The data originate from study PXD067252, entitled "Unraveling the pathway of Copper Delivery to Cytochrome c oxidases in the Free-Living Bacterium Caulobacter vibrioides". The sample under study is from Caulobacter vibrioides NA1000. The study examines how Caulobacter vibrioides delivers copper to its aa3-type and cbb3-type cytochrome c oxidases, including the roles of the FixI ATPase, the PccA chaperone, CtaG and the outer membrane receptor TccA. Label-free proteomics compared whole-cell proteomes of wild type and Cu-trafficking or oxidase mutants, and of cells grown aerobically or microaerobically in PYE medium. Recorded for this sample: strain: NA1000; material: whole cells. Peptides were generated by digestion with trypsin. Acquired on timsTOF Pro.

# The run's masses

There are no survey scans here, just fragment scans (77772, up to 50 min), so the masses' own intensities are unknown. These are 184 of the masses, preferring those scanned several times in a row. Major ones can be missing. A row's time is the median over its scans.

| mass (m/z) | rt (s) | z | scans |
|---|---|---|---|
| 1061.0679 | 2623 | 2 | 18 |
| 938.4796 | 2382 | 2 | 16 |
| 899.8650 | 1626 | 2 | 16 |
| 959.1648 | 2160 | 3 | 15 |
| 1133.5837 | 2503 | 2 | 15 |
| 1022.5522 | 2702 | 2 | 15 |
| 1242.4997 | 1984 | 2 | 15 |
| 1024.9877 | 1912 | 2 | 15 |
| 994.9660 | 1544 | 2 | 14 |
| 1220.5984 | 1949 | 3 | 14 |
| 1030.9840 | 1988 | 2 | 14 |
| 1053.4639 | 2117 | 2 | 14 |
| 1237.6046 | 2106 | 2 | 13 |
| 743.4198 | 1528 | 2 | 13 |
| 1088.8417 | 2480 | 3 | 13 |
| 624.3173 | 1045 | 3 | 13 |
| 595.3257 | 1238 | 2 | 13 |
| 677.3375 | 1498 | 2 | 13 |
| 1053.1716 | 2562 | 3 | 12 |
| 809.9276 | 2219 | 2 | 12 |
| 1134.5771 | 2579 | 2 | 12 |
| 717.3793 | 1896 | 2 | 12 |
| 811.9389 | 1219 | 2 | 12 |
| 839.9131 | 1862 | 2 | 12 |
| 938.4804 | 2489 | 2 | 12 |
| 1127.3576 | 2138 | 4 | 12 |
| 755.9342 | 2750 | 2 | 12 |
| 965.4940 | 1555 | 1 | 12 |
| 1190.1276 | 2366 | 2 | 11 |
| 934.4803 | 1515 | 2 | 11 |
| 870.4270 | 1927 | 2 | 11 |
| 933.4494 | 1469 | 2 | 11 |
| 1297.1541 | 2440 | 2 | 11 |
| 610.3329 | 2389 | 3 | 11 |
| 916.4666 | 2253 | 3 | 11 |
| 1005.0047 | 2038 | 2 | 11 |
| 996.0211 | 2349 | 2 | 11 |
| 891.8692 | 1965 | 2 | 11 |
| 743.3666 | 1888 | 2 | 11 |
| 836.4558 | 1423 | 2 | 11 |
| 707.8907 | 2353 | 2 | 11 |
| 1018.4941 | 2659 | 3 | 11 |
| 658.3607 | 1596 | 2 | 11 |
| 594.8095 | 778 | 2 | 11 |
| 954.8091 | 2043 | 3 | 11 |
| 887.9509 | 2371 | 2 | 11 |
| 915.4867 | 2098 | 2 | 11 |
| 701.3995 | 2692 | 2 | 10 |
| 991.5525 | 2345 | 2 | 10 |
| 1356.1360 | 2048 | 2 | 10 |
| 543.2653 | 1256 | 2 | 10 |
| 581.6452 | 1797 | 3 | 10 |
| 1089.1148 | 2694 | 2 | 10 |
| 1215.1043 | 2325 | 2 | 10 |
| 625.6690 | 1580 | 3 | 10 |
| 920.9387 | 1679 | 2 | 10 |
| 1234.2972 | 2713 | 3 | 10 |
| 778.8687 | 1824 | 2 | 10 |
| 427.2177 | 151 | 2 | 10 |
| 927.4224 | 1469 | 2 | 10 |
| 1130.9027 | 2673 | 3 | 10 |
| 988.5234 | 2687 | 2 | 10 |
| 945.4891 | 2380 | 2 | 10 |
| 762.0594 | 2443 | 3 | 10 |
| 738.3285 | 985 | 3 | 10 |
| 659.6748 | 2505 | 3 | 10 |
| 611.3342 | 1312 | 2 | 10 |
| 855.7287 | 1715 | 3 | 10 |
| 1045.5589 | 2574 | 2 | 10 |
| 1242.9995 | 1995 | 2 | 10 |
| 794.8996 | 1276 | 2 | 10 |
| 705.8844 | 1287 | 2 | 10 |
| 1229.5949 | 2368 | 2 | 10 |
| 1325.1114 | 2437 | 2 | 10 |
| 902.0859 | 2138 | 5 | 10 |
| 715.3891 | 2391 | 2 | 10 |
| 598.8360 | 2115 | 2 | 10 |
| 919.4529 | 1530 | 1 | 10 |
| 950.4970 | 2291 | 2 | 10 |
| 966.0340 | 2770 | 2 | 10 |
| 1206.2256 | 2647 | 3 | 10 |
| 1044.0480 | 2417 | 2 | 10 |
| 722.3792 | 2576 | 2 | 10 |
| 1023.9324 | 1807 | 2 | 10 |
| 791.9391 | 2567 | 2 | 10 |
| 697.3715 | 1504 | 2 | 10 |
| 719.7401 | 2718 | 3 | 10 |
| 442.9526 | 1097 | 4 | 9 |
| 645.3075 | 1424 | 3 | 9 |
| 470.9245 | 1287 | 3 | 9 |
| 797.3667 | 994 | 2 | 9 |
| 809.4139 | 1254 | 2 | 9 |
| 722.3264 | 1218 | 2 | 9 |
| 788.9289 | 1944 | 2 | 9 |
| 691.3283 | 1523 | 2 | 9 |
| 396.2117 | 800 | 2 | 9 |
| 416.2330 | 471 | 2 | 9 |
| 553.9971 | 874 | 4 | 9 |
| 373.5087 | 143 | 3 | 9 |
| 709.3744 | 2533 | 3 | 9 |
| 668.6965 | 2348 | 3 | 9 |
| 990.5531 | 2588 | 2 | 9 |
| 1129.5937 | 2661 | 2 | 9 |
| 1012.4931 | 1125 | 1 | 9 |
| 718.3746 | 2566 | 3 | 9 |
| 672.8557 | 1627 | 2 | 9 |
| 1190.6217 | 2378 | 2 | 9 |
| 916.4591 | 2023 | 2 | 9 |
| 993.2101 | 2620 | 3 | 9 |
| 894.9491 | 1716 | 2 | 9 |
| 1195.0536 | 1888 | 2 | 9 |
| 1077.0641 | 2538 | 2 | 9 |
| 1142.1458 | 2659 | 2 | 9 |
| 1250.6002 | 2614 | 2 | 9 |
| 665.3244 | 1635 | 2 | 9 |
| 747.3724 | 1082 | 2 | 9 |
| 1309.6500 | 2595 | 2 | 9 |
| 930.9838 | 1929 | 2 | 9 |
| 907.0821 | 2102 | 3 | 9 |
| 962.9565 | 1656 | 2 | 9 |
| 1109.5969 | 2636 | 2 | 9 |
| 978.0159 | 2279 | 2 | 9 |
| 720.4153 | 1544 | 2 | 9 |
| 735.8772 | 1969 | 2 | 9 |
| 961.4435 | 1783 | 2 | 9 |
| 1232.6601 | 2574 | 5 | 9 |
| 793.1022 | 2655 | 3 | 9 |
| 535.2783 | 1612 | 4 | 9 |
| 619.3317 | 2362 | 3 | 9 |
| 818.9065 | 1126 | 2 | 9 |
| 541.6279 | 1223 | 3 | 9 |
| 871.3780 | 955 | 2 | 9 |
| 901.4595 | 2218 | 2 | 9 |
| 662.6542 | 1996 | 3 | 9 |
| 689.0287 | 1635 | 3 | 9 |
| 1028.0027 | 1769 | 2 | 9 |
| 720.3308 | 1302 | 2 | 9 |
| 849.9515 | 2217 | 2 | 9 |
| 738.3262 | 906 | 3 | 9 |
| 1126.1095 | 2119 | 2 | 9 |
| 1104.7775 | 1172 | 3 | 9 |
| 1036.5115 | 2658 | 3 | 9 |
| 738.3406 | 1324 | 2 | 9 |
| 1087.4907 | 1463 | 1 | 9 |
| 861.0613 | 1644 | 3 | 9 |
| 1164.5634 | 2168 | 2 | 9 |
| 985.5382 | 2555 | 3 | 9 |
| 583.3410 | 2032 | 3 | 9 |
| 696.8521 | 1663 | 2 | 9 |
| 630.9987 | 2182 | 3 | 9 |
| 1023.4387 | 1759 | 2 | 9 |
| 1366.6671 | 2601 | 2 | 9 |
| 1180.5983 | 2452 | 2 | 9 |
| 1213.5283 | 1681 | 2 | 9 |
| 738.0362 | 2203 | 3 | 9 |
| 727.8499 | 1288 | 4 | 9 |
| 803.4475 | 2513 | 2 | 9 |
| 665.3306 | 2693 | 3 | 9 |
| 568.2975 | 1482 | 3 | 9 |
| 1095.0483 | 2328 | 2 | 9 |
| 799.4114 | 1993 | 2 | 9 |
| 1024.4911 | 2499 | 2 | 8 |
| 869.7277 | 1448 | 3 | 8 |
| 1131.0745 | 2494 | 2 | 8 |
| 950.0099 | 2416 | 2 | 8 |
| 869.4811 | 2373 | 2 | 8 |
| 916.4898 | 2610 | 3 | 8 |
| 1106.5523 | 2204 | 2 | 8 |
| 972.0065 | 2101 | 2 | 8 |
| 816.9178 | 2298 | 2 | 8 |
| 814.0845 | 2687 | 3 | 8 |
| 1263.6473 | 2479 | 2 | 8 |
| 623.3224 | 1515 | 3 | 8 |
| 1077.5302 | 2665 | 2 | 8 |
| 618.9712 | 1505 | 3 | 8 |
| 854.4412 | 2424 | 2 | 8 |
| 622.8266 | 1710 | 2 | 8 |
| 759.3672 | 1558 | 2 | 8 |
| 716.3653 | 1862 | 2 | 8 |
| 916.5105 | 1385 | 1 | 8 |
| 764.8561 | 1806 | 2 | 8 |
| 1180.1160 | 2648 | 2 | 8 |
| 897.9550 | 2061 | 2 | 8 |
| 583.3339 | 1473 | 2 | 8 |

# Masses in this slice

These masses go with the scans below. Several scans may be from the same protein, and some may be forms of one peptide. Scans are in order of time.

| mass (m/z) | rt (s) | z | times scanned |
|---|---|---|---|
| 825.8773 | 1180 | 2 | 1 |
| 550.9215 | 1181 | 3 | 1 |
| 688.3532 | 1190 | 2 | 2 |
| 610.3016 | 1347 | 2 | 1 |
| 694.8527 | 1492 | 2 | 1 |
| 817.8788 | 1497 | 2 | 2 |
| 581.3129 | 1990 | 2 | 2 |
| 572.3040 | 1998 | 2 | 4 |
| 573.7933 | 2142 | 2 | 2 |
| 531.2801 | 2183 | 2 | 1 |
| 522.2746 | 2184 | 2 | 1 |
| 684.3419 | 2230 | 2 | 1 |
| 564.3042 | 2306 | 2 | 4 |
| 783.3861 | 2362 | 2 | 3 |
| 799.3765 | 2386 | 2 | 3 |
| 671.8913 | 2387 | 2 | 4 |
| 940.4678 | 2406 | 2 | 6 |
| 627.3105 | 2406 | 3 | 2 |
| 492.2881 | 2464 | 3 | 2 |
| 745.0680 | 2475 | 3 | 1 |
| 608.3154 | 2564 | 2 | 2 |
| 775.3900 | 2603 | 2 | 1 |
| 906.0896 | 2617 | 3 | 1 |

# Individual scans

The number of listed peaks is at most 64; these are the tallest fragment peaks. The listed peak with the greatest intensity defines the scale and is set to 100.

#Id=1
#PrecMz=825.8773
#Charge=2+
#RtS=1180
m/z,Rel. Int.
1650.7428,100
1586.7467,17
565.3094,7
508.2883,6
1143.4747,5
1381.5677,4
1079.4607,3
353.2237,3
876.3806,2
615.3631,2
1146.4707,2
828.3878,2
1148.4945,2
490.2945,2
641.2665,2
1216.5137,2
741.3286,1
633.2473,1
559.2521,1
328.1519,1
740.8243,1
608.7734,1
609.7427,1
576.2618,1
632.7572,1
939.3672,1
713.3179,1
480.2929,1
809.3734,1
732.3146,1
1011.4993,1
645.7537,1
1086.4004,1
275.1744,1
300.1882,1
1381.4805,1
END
Suggested sequence: AVVTHGFTM(+15.99)DENGEK, 0.90
Peak annotations: 480.29 is a5 | 508.29 is b5 | 565.31 is b6 | 576.26 is y5 | 732.31 is y13-NH3^2 | 740.82 is y13^2 | 741.33 is y13^2 iso1 | 939.37 is y8 | 1079.46 is y10-CH4SO | 1381.57 is y12 | 1650.74 is p

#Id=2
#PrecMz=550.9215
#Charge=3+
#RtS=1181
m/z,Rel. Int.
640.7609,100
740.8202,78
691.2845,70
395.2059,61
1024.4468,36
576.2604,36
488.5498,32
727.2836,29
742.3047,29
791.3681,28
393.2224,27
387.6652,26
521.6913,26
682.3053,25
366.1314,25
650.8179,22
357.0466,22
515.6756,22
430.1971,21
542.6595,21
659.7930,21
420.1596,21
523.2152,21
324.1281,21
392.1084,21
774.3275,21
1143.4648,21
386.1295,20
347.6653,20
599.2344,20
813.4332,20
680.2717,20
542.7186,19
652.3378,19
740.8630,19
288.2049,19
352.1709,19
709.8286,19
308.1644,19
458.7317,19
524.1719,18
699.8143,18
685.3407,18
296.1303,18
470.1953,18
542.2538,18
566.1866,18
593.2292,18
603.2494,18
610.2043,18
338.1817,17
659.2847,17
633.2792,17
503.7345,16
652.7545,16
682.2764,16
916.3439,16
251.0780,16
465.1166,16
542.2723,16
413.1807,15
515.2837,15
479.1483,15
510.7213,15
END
Suggested sequence: AVVTHGFTM(+15.99)DENGEK, 0.99
Peak annotations: 338.18 is int(VTH) | 395.21 is int(VTHG) | 430.20 is y4-NH3 | 470.20 is y8^2 | 576.26 is y5 | 640.76 is y11^2 | 659.79 is b12^2 | 682.28 is y12-H2O^2 | 691.28 is y6 | 740.82 is y13^2 | 774.33 is y7-CH4SO | 813.43 is b8 | 1143.46 is y10

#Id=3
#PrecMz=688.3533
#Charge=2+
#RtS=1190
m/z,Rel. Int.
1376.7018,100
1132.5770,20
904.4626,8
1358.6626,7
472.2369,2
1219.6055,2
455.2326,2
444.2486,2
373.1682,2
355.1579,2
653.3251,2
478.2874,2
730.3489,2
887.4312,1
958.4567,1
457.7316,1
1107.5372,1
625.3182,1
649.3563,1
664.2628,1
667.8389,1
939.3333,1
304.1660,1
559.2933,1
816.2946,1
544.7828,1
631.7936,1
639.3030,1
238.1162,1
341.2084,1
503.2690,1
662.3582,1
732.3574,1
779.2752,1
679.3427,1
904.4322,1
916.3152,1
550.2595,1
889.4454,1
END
Suggested sequence: KDEVPAEEFRR, 0.90
Peak annotations: 355.16 is b3-H2O | 373.17 is b3 | 472.24 is b4 | 478.29 is y3 | 679.34 is p-H2O^2 | 730.35 is int(PAEEFR) | 887.43 is y7-NH3 | 904.46 is y7 | 1132.58 is y9

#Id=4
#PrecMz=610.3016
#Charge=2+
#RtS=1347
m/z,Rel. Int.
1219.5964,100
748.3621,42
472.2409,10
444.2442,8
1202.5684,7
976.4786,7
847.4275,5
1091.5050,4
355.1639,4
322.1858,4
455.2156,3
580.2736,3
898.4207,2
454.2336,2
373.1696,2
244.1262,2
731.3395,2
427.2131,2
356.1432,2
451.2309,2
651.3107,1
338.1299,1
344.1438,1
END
Relative to scan 3, the neutral mass is about 156.10 Da lighter. Shared peaks include that scan's b3 and b4. Moved by the same mass: that scan's y3 to 322.19 (y2 here), y7 to 748.36 (y6 here), y9 to 976.48 (y8 here).
Suggested sequence: KDEVPAEEFR, 0.99
Peak annotations: 244.13 is b2 | 322.19 is y2 | 344.14 is int(DEV) | 355.16 is b3-H2O | 356.14 is b3-NH3 | 373.17 is b3 | 444.24 is a4 | 451.23 is y3 | 454.23 is b4-H2O | 455.22 is b4-NH3 | 472.24 is b4 | 580.27 is y4 | 651.31 is y5 | 731.34 is y6-NH3 | 748.36 is y6 | 847.43 is y7 | 898.42 is b8 | 976.48 is y8 | 1091.51 is y9 | 1219.60 is p

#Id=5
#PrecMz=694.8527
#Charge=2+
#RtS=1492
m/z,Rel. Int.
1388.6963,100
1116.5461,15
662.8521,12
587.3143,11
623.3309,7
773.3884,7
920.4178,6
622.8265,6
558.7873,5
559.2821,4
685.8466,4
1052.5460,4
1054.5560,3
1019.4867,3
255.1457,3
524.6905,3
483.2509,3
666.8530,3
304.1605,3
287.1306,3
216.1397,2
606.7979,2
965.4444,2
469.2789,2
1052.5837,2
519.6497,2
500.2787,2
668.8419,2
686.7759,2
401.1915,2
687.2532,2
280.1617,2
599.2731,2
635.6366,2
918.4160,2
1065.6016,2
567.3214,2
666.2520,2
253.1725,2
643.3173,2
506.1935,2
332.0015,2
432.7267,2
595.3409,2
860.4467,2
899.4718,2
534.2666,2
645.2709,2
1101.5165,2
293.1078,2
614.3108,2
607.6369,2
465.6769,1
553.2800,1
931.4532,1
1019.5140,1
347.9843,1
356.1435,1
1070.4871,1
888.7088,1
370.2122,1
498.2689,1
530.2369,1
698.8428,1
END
Suggested sequence: GSKPVM(+15.99)WSPVER, 0.99
Peak annotations: 255.15 is b3-H2O | 287.13 is y2-NH3 | 304.16 is y2 | 370.21 is b4 | 469.28 is b5 | 483.25 is y4-NH3 | 500.28 is y4 | 534.27 is b10-H2O^2 | 558.79 is y9^2 | 587.31 is y5 | 599.27 is b11-NH3^2 | 614.31 is y10-NH3^2 | 622.83 is y10^2 | 623.33 is y10^2 iso1 | 662.85 is p-CH4SO^2 | 685.85 is p-H2O^2 | 773.39 is y6 | 920.42 is y7 | 1019.49 is y8 | 1052.55 is y9-CH4SO | 1116.55 is y9 | 1388.70 is p

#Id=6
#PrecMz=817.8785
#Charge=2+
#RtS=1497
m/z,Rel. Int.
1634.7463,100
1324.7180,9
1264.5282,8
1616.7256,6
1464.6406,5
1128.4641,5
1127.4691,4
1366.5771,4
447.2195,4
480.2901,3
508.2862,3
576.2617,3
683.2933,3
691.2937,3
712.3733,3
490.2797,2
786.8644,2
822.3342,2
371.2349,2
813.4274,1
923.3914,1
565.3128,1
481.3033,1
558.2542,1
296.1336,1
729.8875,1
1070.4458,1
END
Against scan 1, this peptide measures about 16.00 Da lighter. Recurring here: that scan's b5, b6 and y5.
Suggested sequence: AVVTHGFTMDENGEK, 0.99
Peak annotations: 296.13 is int(THG) | 371.23 is b4 | 447.22 is y4 | 480.29 is a5 | 490.28 is b5-H2O | 508.29 is b5 | 558.25 is y5-H2O | 565.31 is b6 | 576.26 is y5 | 683.29 is y12^2 | 691.29 is y6 | 712.37 is b7 | 813.43 is b8 | 822.33 is y7 | 923.39 is y8 | 1070.45 is y9 | 1127.47 is y10 | 1128.46 is y10 iso1 | 1264.53 is y11 | 1464.64 is y13 | 1634.75 is p

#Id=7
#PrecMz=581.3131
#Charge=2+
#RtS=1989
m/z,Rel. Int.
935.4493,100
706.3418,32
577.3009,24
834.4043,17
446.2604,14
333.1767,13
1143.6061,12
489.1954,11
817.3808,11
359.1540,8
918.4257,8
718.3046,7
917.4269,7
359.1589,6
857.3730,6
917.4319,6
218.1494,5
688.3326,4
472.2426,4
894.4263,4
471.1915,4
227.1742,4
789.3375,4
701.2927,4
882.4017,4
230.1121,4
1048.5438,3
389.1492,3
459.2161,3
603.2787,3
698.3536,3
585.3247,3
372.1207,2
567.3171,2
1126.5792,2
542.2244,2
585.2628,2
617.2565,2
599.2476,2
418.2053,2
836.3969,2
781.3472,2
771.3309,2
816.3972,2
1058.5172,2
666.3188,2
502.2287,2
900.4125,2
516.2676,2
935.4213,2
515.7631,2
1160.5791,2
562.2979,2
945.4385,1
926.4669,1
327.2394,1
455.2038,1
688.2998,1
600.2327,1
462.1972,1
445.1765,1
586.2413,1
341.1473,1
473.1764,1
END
Suggested sequence: LITQEMLDAK, 0.99
Peak annotations: 218.15 is y2 | 227.17 is b2 | 230.11 is int(TQ) | 333.18 is y3 | 341.15 is int(TQE-H2O) | 359.15 is int(TQE) | 389.15 is int(QEM) | 446.26 is y4 | 472.24 is int(ITQE) | 502.23 is int(QEML) | 515.76 is y9-H2O^2 | 516.27 is y9-H2O^2 iso1 | 567.32 is b5-H2O | 577.30 is y5 | 585.32 is b5 | 688.33 is y6-H2O | 698.35 is b6-H2O | 706.34 is y6 | 816.40 is y7-H2O | 817.38 is y7-NH3 | 834.40 is y7 | 917.43 is y8-H2O | 918.43 is y8-NH3 | 926.47 is b8-H2O | 935.45 is y8 | 1048.54 is y9

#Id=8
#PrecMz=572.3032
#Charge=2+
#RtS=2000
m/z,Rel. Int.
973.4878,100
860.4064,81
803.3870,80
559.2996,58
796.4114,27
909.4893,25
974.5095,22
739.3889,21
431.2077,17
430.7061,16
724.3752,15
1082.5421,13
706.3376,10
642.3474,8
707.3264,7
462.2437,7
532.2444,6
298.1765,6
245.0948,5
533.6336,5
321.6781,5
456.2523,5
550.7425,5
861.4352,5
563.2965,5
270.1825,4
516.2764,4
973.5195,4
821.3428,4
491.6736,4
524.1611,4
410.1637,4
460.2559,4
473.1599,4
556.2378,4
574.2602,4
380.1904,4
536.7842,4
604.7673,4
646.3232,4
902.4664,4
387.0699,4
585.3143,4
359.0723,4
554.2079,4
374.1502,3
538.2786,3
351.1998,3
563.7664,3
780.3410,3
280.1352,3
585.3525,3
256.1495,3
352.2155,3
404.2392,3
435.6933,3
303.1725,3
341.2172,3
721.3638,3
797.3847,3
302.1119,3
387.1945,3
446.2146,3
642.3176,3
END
Suggested sequence: AVLGPM(+15.99)PWTR, 0.99
Peak annotations: 245.09 is int(PM(+15.99)) | 270.18 is int(VLG) | 341.22 is b4 | 430.71 is y7^2 | 431.21 is y7^2 iso1 | 462.24 is y3 | 536.78 is y9^2 | 559.30 is y4 | 563.30 is p-H2O^2 | 585.31 is b6 | 706.34 is y5 | 739.39 is y6-CH4SO | 796.41 is y7-CH4SO | 803.39 is y6 | 860.41 is y7 | 909.49 is y8-CH4SO | 973.49 is y8

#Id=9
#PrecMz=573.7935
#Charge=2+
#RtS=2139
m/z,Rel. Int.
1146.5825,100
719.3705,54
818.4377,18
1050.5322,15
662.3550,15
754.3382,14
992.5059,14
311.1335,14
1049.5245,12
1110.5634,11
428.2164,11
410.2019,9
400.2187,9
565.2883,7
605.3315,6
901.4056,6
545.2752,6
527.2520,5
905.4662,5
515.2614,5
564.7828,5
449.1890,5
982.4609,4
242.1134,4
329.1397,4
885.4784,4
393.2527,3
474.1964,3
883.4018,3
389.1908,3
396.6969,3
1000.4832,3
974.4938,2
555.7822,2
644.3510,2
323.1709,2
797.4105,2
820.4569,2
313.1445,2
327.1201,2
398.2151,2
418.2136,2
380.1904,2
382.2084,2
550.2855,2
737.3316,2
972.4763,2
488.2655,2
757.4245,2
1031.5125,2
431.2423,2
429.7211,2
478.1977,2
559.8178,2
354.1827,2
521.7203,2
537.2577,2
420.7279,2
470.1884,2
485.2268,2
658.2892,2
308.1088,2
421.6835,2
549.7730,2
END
Suggested sequence: PGSSVGGPDFVK, 0.99
Peak annotations: 242.11 is b3 | 311.13 is b4-H2O | 323.17 is y6-NH3^2 | 329.14 is b4 | 393.25 is y3 | 400.22 is a5 | 410.20 is b5-H2O | 428.22 is b5 | 485.23 is b6 | 564.78 is p-H2O^2 | 565.29 is p-NH3^2 | 605.33 is y5 | 644.35 is y6-H2O | 662.36 is y6 | 719.37 is y7 | 754.34 is b9 | 818.44 is y8 | 883.40 is b10-H2O | 901.41 is b10 | 905.47 is y9 | 972.48 is a11 | 974.49 is y10-H2O | 982.46 is b11-H2O | 992.51 is y10 | 1000.48 is b11 | 1031.51 is y11-H2O | 1049.52 is y11 | 1146.58 is p

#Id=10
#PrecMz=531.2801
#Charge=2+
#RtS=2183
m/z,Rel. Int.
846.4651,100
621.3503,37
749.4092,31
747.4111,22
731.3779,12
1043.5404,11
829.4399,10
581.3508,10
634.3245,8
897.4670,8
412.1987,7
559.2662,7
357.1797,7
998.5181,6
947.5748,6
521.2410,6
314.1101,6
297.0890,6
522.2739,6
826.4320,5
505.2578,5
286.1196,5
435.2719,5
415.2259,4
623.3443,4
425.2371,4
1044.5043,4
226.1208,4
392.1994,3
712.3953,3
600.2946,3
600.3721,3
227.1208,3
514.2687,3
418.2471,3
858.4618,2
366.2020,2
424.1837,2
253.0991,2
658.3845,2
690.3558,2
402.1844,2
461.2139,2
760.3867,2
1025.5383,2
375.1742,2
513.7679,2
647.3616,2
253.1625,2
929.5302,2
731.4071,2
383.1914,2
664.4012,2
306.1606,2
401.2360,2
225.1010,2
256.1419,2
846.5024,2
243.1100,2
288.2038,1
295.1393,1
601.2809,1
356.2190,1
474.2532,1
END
Suggested sequence: NTPQWFIR, 0.99
Peak annotations: 226.12 is int(PQ) | 288.20 is y2 | 295.14 is b3-H2O | 412.20 is int(PQW) | 415.23 is y6-NH3^2 | 418.25 is y3-NH3 | 424.18 is b4-NH3 | 435.27 is y3 | 474.25 is y7^2 | 522.27 is p-H2O^2 | 559.27 is int(PQWF) | 621.35 is y4 | 749.41 is y5 | 829.44 is y6-NH3 | 846.47 is y6

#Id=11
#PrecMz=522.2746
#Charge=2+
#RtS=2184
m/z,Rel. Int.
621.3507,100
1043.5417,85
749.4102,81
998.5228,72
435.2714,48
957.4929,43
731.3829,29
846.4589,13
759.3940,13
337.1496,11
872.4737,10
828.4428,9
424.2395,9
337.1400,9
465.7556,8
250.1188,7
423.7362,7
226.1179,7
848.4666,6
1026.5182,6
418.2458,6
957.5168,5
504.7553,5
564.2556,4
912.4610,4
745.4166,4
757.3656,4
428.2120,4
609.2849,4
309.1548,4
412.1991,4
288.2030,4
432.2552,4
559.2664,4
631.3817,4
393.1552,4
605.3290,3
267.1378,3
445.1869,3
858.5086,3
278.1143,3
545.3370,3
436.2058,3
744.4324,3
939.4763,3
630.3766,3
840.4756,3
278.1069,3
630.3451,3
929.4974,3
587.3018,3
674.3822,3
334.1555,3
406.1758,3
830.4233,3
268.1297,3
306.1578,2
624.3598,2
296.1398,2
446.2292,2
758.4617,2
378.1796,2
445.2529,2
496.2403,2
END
Compared with scan 10, the neutral mass is about 18.01 Da lighter. Recurring here: that scan's y2, y3, y4, y5 and y6.
Suggested sequence: NT(-18.01)PQWFIR, 0.90
Peak annotations: 278.11 is b3-NH3 | 288.20 is y2 | 309.15 is int(T(-18.01)PQ) | 406.18 is b4-NH3 | 412.20 is int(PQW) | 418.25 is y3-NH3 | 423.74 is y6^2 | 435.27 is y3 | 559.27 is int(PQWF) | 609.28 is b5 | 621.35 is y4 | 749.41 is y5 | 846.46 is y6 | 929.50 is y7 | 1043.54 is p

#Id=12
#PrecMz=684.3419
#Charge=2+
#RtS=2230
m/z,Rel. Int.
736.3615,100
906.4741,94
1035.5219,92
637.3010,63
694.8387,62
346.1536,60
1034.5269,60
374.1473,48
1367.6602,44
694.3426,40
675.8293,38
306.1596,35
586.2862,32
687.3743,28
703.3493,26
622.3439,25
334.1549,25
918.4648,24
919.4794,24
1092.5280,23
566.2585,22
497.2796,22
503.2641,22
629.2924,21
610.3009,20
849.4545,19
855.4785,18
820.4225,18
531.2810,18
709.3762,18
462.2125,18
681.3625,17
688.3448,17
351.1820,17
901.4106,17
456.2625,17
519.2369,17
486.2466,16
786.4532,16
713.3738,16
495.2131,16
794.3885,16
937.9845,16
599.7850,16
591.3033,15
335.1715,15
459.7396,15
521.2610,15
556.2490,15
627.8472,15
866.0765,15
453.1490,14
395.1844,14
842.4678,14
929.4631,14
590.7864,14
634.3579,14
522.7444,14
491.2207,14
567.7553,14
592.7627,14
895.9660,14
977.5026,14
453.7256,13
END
Suggested sequence: WFGAGIVAAGM(+15.99)GSK, 0.99
Peak annotations: 306.16 is a2 | 334.15 is b2 | 462.21 is b4 | 519.24 is b5 | 566.26 is y6 | 591.30 is y13^2 | 637.30 is y7 | 675.83 is p-NH3^2 | 713.37 is b7-H2O | 736.36 is y8 | 842.47 is y10-CH4SO | 849.45 is y9 | 906.47 is y10 | 977.50 is y11 | 1034.53 is y12

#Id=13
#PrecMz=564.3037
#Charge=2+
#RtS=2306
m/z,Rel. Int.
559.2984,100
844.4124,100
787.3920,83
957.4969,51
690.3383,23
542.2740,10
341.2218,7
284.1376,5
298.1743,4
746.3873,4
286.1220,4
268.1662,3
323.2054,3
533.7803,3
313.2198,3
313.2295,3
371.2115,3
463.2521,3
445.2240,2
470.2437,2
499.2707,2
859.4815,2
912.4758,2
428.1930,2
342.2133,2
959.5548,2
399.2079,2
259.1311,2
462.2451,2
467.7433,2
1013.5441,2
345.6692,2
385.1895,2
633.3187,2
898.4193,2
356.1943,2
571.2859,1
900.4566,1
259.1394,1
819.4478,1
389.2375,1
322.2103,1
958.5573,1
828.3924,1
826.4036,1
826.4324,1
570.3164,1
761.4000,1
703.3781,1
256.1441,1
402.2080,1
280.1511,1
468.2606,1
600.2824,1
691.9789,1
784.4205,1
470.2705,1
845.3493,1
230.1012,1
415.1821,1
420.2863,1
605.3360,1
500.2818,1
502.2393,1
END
Relative to scan 8, the neutral mass is about 16.00 Da lighter. The peaks in common include scan 8's b4, y3 and y4. Shifted by that mass: that scan's y5 to 690.34, y6 to 787.39, y7 to 844.41, y8 to 957.50.
Suggested sequence: AVLGPMPWTR, 0.99
Peak annotations: 256.14 is int(PW-CO) | 259.14 is y2-NH3 | 268.17 is int(LGP) | 284.14 is int(PW) | 286.12 is int(GPM) | 323.21 is b4-H2O | 341.22 is b4 | 345.67 is y5^2 | 385.19 is y6-H2O^2 | 399.21 is int(LGPM) | 415.18 is int(MPW) | 445.22 is y3-NH3 | 462.25 is y3 | 470.24 is y8-H2O^2 | 542.27 is y4-NH3 | 559.30 is y4 | 690.34 is y5 | 787.39 is y6 | 826.40 is y7-H2O | 844.41 is y7 | 957.50 is y8

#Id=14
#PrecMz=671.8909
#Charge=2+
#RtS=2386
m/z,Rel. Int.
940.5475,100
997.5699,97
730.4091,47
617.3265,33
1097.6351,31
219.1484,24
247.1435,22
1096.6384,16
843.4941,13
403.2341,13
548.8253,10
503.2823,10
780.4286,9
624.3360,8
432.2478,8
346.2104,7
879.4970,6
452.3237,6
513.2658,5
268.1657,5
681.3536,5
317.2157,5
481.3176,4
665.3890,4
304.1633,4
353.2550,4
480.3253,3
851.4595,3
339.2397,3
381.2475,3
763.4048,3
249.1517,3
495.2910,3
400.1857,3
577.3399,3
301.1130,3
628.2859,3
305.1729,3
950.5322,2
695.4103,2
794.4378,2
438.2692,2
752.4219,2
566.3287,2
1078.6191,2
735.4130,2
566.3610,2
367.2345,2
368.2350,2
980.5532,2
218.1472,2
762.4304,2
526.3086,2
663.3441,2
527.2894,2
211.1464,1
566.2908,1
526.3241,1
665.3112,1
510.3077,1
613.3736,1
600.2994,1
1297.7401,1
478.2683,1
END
Suggested sequence: FVVGPILNADVAK, 0.99
Peak annotations: 211.15 is int(PI) | 218.15 is y2 | 219.15 is a2 | 247.14 is b2 | 268.17 is int(GPI) | 301.11 is int(NAD) | 317.22 is y3 | 346.21 is b3 | 367.23 is int(VGPI) | 381.25 is int(GPIL) | 400.19 is int(NADV) | 403.23 is b4 | 432.25 is y4 | 438.27 is int(PILN) | 503.28 is y5 | 548.83 is y11^2 | 600.30 is y6-NH3 | 613.37 is b6 | 617.33 is y6 | 624.34 is int(PILNAD) | 730.41 is y7 | 843.49 is y8 | 940.55 is y9 | 997.57 is y10 | 1078.62 is y11-H2O | 1096.64 is y11

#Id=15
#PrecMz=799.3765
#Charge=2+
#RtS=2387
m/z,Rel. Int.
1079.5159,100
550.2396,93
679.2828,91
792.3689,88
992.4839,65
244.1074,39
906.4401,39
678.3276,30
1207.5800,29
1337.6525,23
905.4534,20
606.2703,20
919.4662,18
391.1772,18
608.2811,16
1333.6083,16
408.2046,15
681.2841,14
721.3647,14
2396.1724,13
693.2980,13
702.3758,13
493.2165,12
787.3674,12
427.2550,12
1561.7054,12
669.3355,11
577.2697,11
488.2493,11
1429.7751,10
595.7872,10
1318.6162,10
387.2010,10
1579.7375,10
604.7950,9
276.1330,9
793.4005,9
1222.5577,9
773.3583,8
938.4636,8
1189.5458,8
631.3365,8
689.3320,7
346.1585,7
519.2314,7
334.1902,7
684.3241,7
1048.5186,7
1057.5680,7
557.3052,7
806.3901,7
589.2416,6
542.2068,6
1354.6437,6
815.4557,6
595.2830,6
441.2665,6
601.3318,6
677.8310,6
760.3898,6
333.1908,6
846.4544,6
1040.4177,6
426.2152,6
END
Suggested sequence: GWFQSSLLEGC(+57.02)GTR, 0.99
Peak annotations: 244.11 is b2 | 276.13 is int(FQ) | 333.19 is y3 | 391.18 is b3 | 493.22 is y4 | 519.23 is b4 | 550.24 is y5 | 589.24 is b5-NH3 | 595.28 is y11-H2O^2 | 595.79 is y11-NH3^2 | 606.27 is b5 | 677.83 is y12^2 | 679.28 is y6 | 693.30 is b6 | 792.37 is y7 | 806.39 is b7 | 905.45 is y8 | 919.47 is b8 | 992.48 is y9 | 1048.52 is b9 | 1079.52 is y10 | 1189.55 is y11-H2O | 1207.58 is y11 | 1354.64 is y12
Further peaks fit a co-eluting peptide: IDVVINQITITPDR, 2+, precursor 798.95. Ions: 387.20 is y3 | 427.26 is b4 | 488.25 is y4 | 601.33 is y5 | 702.38 is y6 | 1057.57 is y9

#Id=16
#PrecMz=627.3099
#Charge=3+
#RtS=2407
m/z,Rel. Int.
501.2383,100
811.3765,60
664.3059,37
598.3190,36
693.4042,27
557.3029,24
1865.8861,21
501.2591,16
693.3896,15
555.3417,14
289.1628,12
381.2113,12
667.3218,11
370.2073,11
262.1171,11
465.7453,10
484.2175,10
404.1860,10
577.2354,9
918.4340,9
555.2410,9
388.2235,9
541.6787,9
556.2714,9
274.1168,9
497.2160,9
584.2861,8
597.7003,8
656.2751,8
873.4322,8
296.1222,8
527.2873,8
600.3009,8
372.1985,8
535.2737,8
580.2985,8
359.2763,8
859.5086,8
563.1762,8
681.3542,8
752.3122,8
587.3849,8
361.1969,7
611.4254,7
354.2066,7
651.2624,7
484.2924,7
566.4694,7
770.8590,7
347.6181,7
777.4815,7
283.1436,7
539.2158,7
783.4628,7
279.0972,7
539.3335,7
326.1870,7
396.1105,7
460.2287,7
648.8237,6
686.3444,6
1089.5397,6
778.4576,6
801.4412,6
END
Suggested sequence: EVAVQAIADTAFYPDGGR, 0.90
Peak annotations: 289.16 is y3 | 370.21 is int(AVQA) | 381.21 is b4-H2O | 404.19 is y4 | 484.22 is y5-NH3 | 501.24 is y5 | 527.29 is b5 | 598.32 is b6 | 664.31 is y6 | 693.39 is b7-H2O | 811.38 is y7

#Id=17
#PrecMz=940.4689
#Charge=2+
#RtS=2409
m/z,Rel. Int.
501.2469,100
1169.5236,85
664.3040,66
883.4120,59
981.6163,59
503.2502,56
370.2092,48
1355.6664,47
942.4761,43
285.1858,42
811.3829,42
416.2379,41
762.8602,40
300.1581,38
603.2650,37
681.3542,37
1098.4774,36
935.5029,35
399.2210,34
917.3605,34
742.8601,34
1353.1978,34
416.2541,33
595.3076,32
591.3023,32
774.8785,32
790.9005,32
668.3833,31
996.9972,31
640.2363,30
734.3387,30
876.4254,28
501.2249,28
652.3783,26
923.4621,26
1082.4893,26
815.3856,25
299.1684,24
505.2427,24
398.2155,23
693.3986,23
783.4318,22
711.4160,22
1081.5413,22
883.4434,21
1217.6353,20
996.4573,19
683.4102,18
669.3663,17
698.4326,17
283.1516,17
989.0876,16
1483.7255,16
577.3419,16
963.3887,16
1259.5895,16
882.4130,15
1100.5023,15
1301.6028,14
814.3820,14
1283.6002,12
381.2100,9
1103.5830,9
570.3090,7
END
Same neutral mass as scan 16, at another charge and at about the same time. Shared peaks include scan 16's y5, y6 and y7.
Suggested sequence: EVAVQAIADTAFYPDGGR, 0.90
Peak annotations: 300.16 is b3 | 370.21 is int(AVQA) | 381.21 is b4-H2O | 399.22 is b4 | 501.25 is y5 | 664.30 is y6 | 683.41 is a7 | 693.40 is b7-H2O | 711.42 is b7 | 790.90 is y15^2 | 811.38 is y7 | 882.41 is y8 | 1098.48 is y10 | 1169.52 is y11

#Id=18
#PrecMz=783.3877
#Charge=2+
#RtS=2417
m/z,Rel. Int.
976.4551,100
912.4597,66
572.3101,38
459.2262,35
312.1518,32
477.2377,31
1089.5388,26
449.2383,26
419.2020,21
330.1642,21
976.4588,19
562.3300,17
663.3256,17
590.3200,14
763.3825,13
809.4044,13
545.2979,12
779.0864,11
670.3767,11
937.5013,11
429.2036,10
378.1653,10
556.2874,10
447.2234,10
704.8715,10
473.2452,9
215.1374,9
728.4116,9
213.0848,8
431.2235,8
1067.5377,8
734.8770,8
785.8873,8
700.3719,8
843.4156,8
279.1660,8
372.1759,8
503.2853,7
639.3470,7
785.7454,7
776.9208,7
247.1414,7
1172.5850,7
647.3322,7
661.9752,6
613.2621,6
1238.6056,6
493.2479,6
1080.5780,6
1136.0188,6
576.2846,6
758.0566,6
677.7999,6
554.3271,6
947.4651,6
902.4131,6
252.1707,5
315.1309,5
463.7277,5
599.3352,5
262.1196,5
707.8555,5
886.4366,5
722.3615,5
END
Suggested sequence: ETVFLPDTPFPM(+15.99)R, 0.90
Peak annotations: 213.08 is b2-H2O | 247.14 is int(VF) | 312.15 is b3-H2O | 330.16 is b3 | 419.20 is y3 | 449.24 is a4 | 459.23 is b4-H2O | 477.24 is b4 | 572.31 is b5-H2O | 590.32 is b5 | 663.33 is y5 | 700.37 is y6-CH4SO | 912.46 is y8-CH4SO | 976.46 is y8 | 1089.54 is y9
Further peaks fit a co-eluting peptide: LEVEKAEIMEQIKEVYAEAK, 3+, precursor 784.08. Ions: 599.34 is b5 | 670.38 is b6 | 809.40 is y7 | 937.50 is y8 | 1172.59 is b10

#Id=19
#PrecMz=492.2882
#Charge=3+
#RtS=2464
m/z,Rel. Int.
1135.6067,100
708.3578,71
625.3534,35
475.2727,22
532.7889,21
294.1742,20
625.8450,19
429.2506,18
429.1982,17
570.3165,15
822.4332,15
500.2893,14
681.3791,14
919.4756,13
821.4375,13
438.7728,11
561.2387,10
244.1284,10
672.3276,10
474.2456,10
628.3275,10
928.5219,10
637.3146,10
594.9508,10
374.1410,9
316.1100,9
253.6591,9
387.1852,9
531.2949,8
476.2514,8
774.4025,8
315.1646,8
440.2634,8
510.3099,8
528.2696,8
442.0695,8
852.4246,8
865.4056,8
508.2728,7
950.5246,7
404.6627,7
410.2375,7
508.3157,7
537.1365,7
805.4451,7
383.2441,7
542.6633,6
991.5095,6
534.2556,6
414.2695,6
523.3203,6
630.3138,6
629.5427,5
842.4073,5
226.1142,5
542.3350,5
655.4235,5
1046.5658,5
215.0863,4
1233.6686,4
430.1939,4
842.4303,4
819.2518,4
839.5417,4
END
Suggested sequence: LIIADKLAEDVFK, 0.99
Peak annotations: 315.16 is int(ADK) | 429.20 is int(LAED) | 475.27 is y8^2 | 508.27 is y4 | 508.32 is b5-H2O | 532.79 is y9^2 | 637.31 is y5 | 681.38 is y12^2 | 708.36 is y6 | 821.44 is y7 | 1046.57 is y9-H2O | 1135.61 is y10

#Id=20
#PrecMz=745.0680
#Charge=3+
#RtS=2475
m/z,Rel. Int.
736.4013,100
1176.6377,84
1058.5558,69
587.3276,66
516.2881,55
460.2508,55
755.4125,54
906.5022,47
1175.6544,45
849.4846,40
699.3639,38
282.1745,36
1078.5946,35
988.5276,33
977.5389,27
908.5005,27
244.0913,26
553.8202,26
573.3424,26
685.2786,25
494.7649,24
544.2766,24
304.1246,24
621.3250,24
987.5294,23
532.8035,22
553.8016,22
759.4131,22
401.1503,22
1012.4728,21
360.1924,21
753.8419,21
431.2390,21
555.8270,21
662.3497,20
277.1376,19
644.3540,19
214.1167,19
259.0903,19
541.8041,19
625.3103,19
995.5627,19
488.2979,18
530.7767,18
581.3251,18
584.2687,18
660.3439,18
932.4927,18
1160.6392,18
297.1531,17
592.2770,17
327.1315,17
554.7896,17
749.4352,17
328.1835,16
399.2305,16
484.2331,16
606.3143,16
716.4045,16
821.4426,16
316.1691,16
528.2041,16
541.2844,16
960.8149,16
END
Suggested sequence: VIM(+15.99)GVGSIVDAPTAGIYIANGAK, 0.99
Peak annotations: 360.19 is b3 | 460.25 is y5 | 516.29 is b5 | 573.34 is y6 | 660.34 is b7 | 736.40 is y7 | 755.41 is b8-H2O | 849.48 is y8 | 906.50 is y9 | 977.54 is y10 | 987.53 is b10 | 1058.56 is b11 | 1078.59 is y11 | 1175.65 is y12

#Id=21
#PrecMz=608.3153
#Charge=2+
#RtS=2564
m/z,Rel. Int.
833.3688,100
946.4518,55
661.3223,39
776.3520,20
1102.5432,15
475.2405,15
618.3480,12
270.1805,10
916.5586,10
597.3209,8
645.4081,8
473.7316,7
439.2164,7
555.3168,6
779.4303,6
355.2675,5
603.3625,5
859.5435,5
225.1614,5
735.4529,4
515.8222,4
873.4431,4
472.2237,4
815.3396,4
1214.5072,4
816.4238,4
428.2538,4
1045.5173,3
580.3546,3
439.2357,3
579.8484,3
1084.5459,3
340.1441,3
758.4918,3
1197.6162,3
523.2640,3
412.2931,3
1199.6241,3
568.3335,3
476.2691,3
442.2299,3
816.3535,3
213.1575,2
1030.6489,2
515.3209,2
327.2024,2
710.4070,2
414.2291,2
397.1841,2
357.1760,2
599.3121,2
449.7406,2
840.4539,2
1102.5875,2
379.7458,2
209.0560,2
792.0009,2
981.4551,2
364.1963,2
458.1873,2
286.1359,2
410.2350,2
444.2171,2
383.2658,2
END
Suggested sequence: LGVLGDWWNR, 0.99
Peak annotations: 270.18 is b3 | 327.20 is int(GVLG) | 355.27 is a4 | 383.27 is b4 | 473.73 is y7^2 | 475.24 is y3 | 523.26 is y8^2 | 555.32 is b6 | 599.31 is p-H2O^2 | 661.32 is y4 | 776.35 is y5 | 816.35 is y6-NH3 | 833.37 is y6 | 946.45 is y7 | 1045.52 is y8 | 1084.55 is y9-H2O | 1102.54 is y9

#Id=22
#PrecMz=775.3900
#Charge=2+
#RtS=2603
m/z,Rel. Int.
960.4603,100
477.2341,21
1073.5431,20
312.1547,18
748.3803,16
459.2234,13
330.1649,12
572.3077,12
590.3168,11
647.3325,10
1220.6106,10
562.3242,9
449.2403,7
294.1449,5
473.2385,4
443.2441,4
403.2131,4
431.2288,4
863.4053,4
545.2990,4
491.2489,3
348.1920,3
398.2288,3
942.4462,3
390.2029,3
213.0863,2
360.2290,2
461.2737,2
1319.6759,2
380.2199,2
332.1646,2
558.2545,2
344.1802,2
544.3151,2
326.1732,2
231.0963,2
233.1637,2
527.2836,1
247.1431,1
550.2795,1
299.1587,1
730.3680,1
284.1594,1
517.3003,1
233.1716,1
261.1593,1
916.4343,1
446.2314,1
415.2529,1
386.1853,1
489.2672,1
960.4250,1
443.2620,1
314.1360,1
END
Compared with scan 18, the neutral mass is about 16.00 Da lighter. Shared peaks include scan 18's b3, b4 and b5. Shifted by that mass: that scan's y3 to 403.21, y5 to 647.33, y8 to 960.46, y9 to 1073.54.
Suggested sequence: ETVFLPDTPFPMR, 0.99
Peak annotations: 213.09 is b2-H2O | 231.10 is b2 | 233.16 is int(FL-CO) | 247.14 is int(VF) | 261.16 is int(FL) | 312.15 is b3-H2O | 314.14 is int(PDT) | 326.17 is int(LPD) | 330.16 is b3 | 348.19 is int(TVF) | 360.23 is int(VFL) | 386.19 is y3-NH3 | 403.21 is y3 | 449.24 is a4 | 459.22 is b4-H2O | 461.27 is int(TVFL) | 473.24 is int(FLPD) | 477.23 is b4 | 550.28 is y4 | 558.25 is int(PDTPF) | 562.32 is a5 | 572.31 is b5-H2O | 590.32 is b5 | 647.33 is y5 | 730.37 is y6-H2O | 748.38 is y6 | 863.41 is y7 | 942.45 is y8-H2O | 960.46 is y8 | 1073.54 is y9 | 1220.61 is y10 | 1319.68 is y11

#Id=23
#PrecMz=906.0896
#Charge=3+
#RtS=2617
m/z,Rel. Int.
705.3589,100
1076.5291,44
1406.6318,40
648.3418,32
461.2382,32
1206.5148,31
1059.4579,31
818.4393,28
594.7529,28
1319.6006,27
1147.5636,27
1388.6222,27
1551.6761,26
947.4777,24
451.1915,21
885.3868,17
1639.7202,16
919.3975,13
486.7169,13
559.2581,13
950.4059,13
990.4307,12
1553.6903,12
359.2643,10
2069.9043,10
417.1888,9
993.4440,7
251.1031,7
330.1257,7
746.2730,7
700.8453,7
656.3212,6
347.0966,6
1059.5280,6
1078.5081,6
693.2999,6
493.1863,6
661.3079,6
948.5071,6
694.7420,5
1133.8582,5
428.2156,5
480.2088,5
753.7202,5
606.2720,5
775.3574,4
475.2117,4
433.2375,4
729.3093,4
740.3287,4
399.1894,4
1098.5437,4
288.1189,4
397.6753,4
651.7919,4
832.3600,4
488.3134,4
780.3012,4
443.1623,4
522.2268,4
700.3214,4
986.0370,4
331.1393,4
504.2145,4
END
Suggested sequence: IPYSPGC(+57.02)GSASEISYAEELGC(+57.02)EIVK, 0.99
Peak annotations: 251.10 is int(YS) | 288.12 is int(ASE) | 359.26 is y3 | 461.24 is b4 | 488.31 is y4 | 648.34 is y5 | 705.36 is y6 | 775.36 is b7 | 818.44 is y7 | 832.36 is b8 | 919.40 is b9 | 947.48 is y8 | 990.43 is b10 | 1059.46 is b11-H2O | 1076.53 is y9 | 1147.56 is y10 | 1206.51 is b12 | 1319.60 is b13 | 1388.62 is b14-H2O | 1406.63 is b14 | 1551.68 is b15-H2O

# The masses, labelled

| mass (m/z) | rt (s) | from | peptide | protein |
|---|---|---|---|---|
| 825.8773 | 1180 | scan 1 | AVVTHGFTM(+15.99)DENGEK | ileS |
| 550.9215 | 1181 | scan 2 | AVVTHGFTM(+15.99)DENGEK | ileS |
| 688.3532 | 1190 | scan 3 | KDEVPAEEFRR | ileS |
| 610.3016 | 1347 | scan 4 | KDEVPAEEFR | ileS |
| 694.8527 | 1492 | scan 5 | GSKPVM(+15.99)WSPVER | ileS |
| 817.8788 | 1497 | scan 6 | AVVTHGFTMDENGEK | ileS |
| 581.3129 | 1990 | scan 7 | LITQEMLDAK | 4-hydroxy-2-oxoglutarate aldolase/2-dehydro-3-deoxyphosphogluconate aldolase (A0A0H3C6Y5) |
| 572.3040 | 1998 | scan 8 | AVLGPM(+15.99)PWTR | 4-hydroxy-2-oxoglutarate aldolase/2-dehydro-3-deoxyphosphogluconate aldolase (A0A0H3C6Y5) |
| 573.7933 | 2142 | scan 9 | PGSSVGGPDFVK | 4-hydroxy-2-oxoglutarate aldolase/2-dehydro-3-deoxyphosphogluconate aldolase (A0A0H3C6Y5) |
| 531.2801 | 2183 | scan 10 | NTPQWFIR | ileS |
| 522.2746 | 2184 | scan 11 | NT(-18.01)PQWFIR | ileS |
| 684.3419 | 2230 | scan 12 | WFGAGIVAAGM(+15.99)GSK | 4-hydroxy-2-oxoglutarate aldolase/2-dehydro-3-deoxyphosphogluconate aldolase (A0A0H3C6Y5) |
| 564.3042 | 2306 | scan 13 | AVLGPMPWTR | 4-hydroxy-2-oxoglutarate aldolase/2-dehydro-3-deoxyphosphogluconate aldolase (A0A0H3C6Y5) |
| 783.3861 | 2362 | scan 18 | ETVFLPDTPFPM(+15.99)R | ileS |
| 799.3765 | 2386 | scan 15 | GWFQSSLLEGC(+57.02)GTR | ileS |
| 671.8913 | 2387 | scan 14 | FVVGPILNADVAK | 4-hydroxy-2-oxoglutarate aldolase/2-dehydro-3-deoxyphosphogluconate aldolase (A0A0H3C6Y5) |
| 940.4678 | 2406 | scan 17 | EVAVQAIADTAFYPDGGR | ileS |
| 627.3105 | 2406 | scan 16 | EVAVQAIADTAFYPDGGR | ileS |
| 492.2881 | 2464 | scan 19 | LIIADKLAEDVFK | ileS |
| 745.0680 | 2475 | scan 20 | VIM(+15.99)GVGSIVDAPTAGIYIANGAK | 4-hydroxy-2-oxoglutarate aldolase/2-dehydro-3-deoxyphosphogluconate aldolase (A0A0H3C6Y5) |
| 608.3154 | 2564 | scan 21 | LGVLGDWWNR | ileS |
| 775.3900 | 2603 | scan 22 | ETVFLPDTPFPMR | ileS |
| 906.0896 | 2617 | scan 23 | IPYSPGC(+57.02)GSASEISYAEELGC(+57.02)EIVK | 4-hydroxy-2-oxoglutarate aldolase/2-dehydro-3-deoxyphosphogluconate aldolase (A0A0H3C6Y5) |

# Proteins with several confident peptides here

- Scans 1, 2, 3, 4, 5, 6, 10, 11, 15, 16, 17, 18, 19, 21 and 22: 10 peptides of Isoleucine--tRNA ligase (ileS, Q9AAA5). These scans cover residues 13-25, 129-139, 159-168, 196-207, 291-303, 451-458, 473-490, 608-621 and 628-642 of its 969 residues.
- Scans 7, 8, 9, 12, 13, 14, 20 and 23: 7 peptides of 4-hydroxy-2-oxoglutarate aldolase/2-dehydro-3-deoxyphosphogluconate aldolase (CCNA_01562, A0A0H3C6Y5). These scans cover residues 71-106, 113-137, 140-161 and 178-201 of its 224 residues.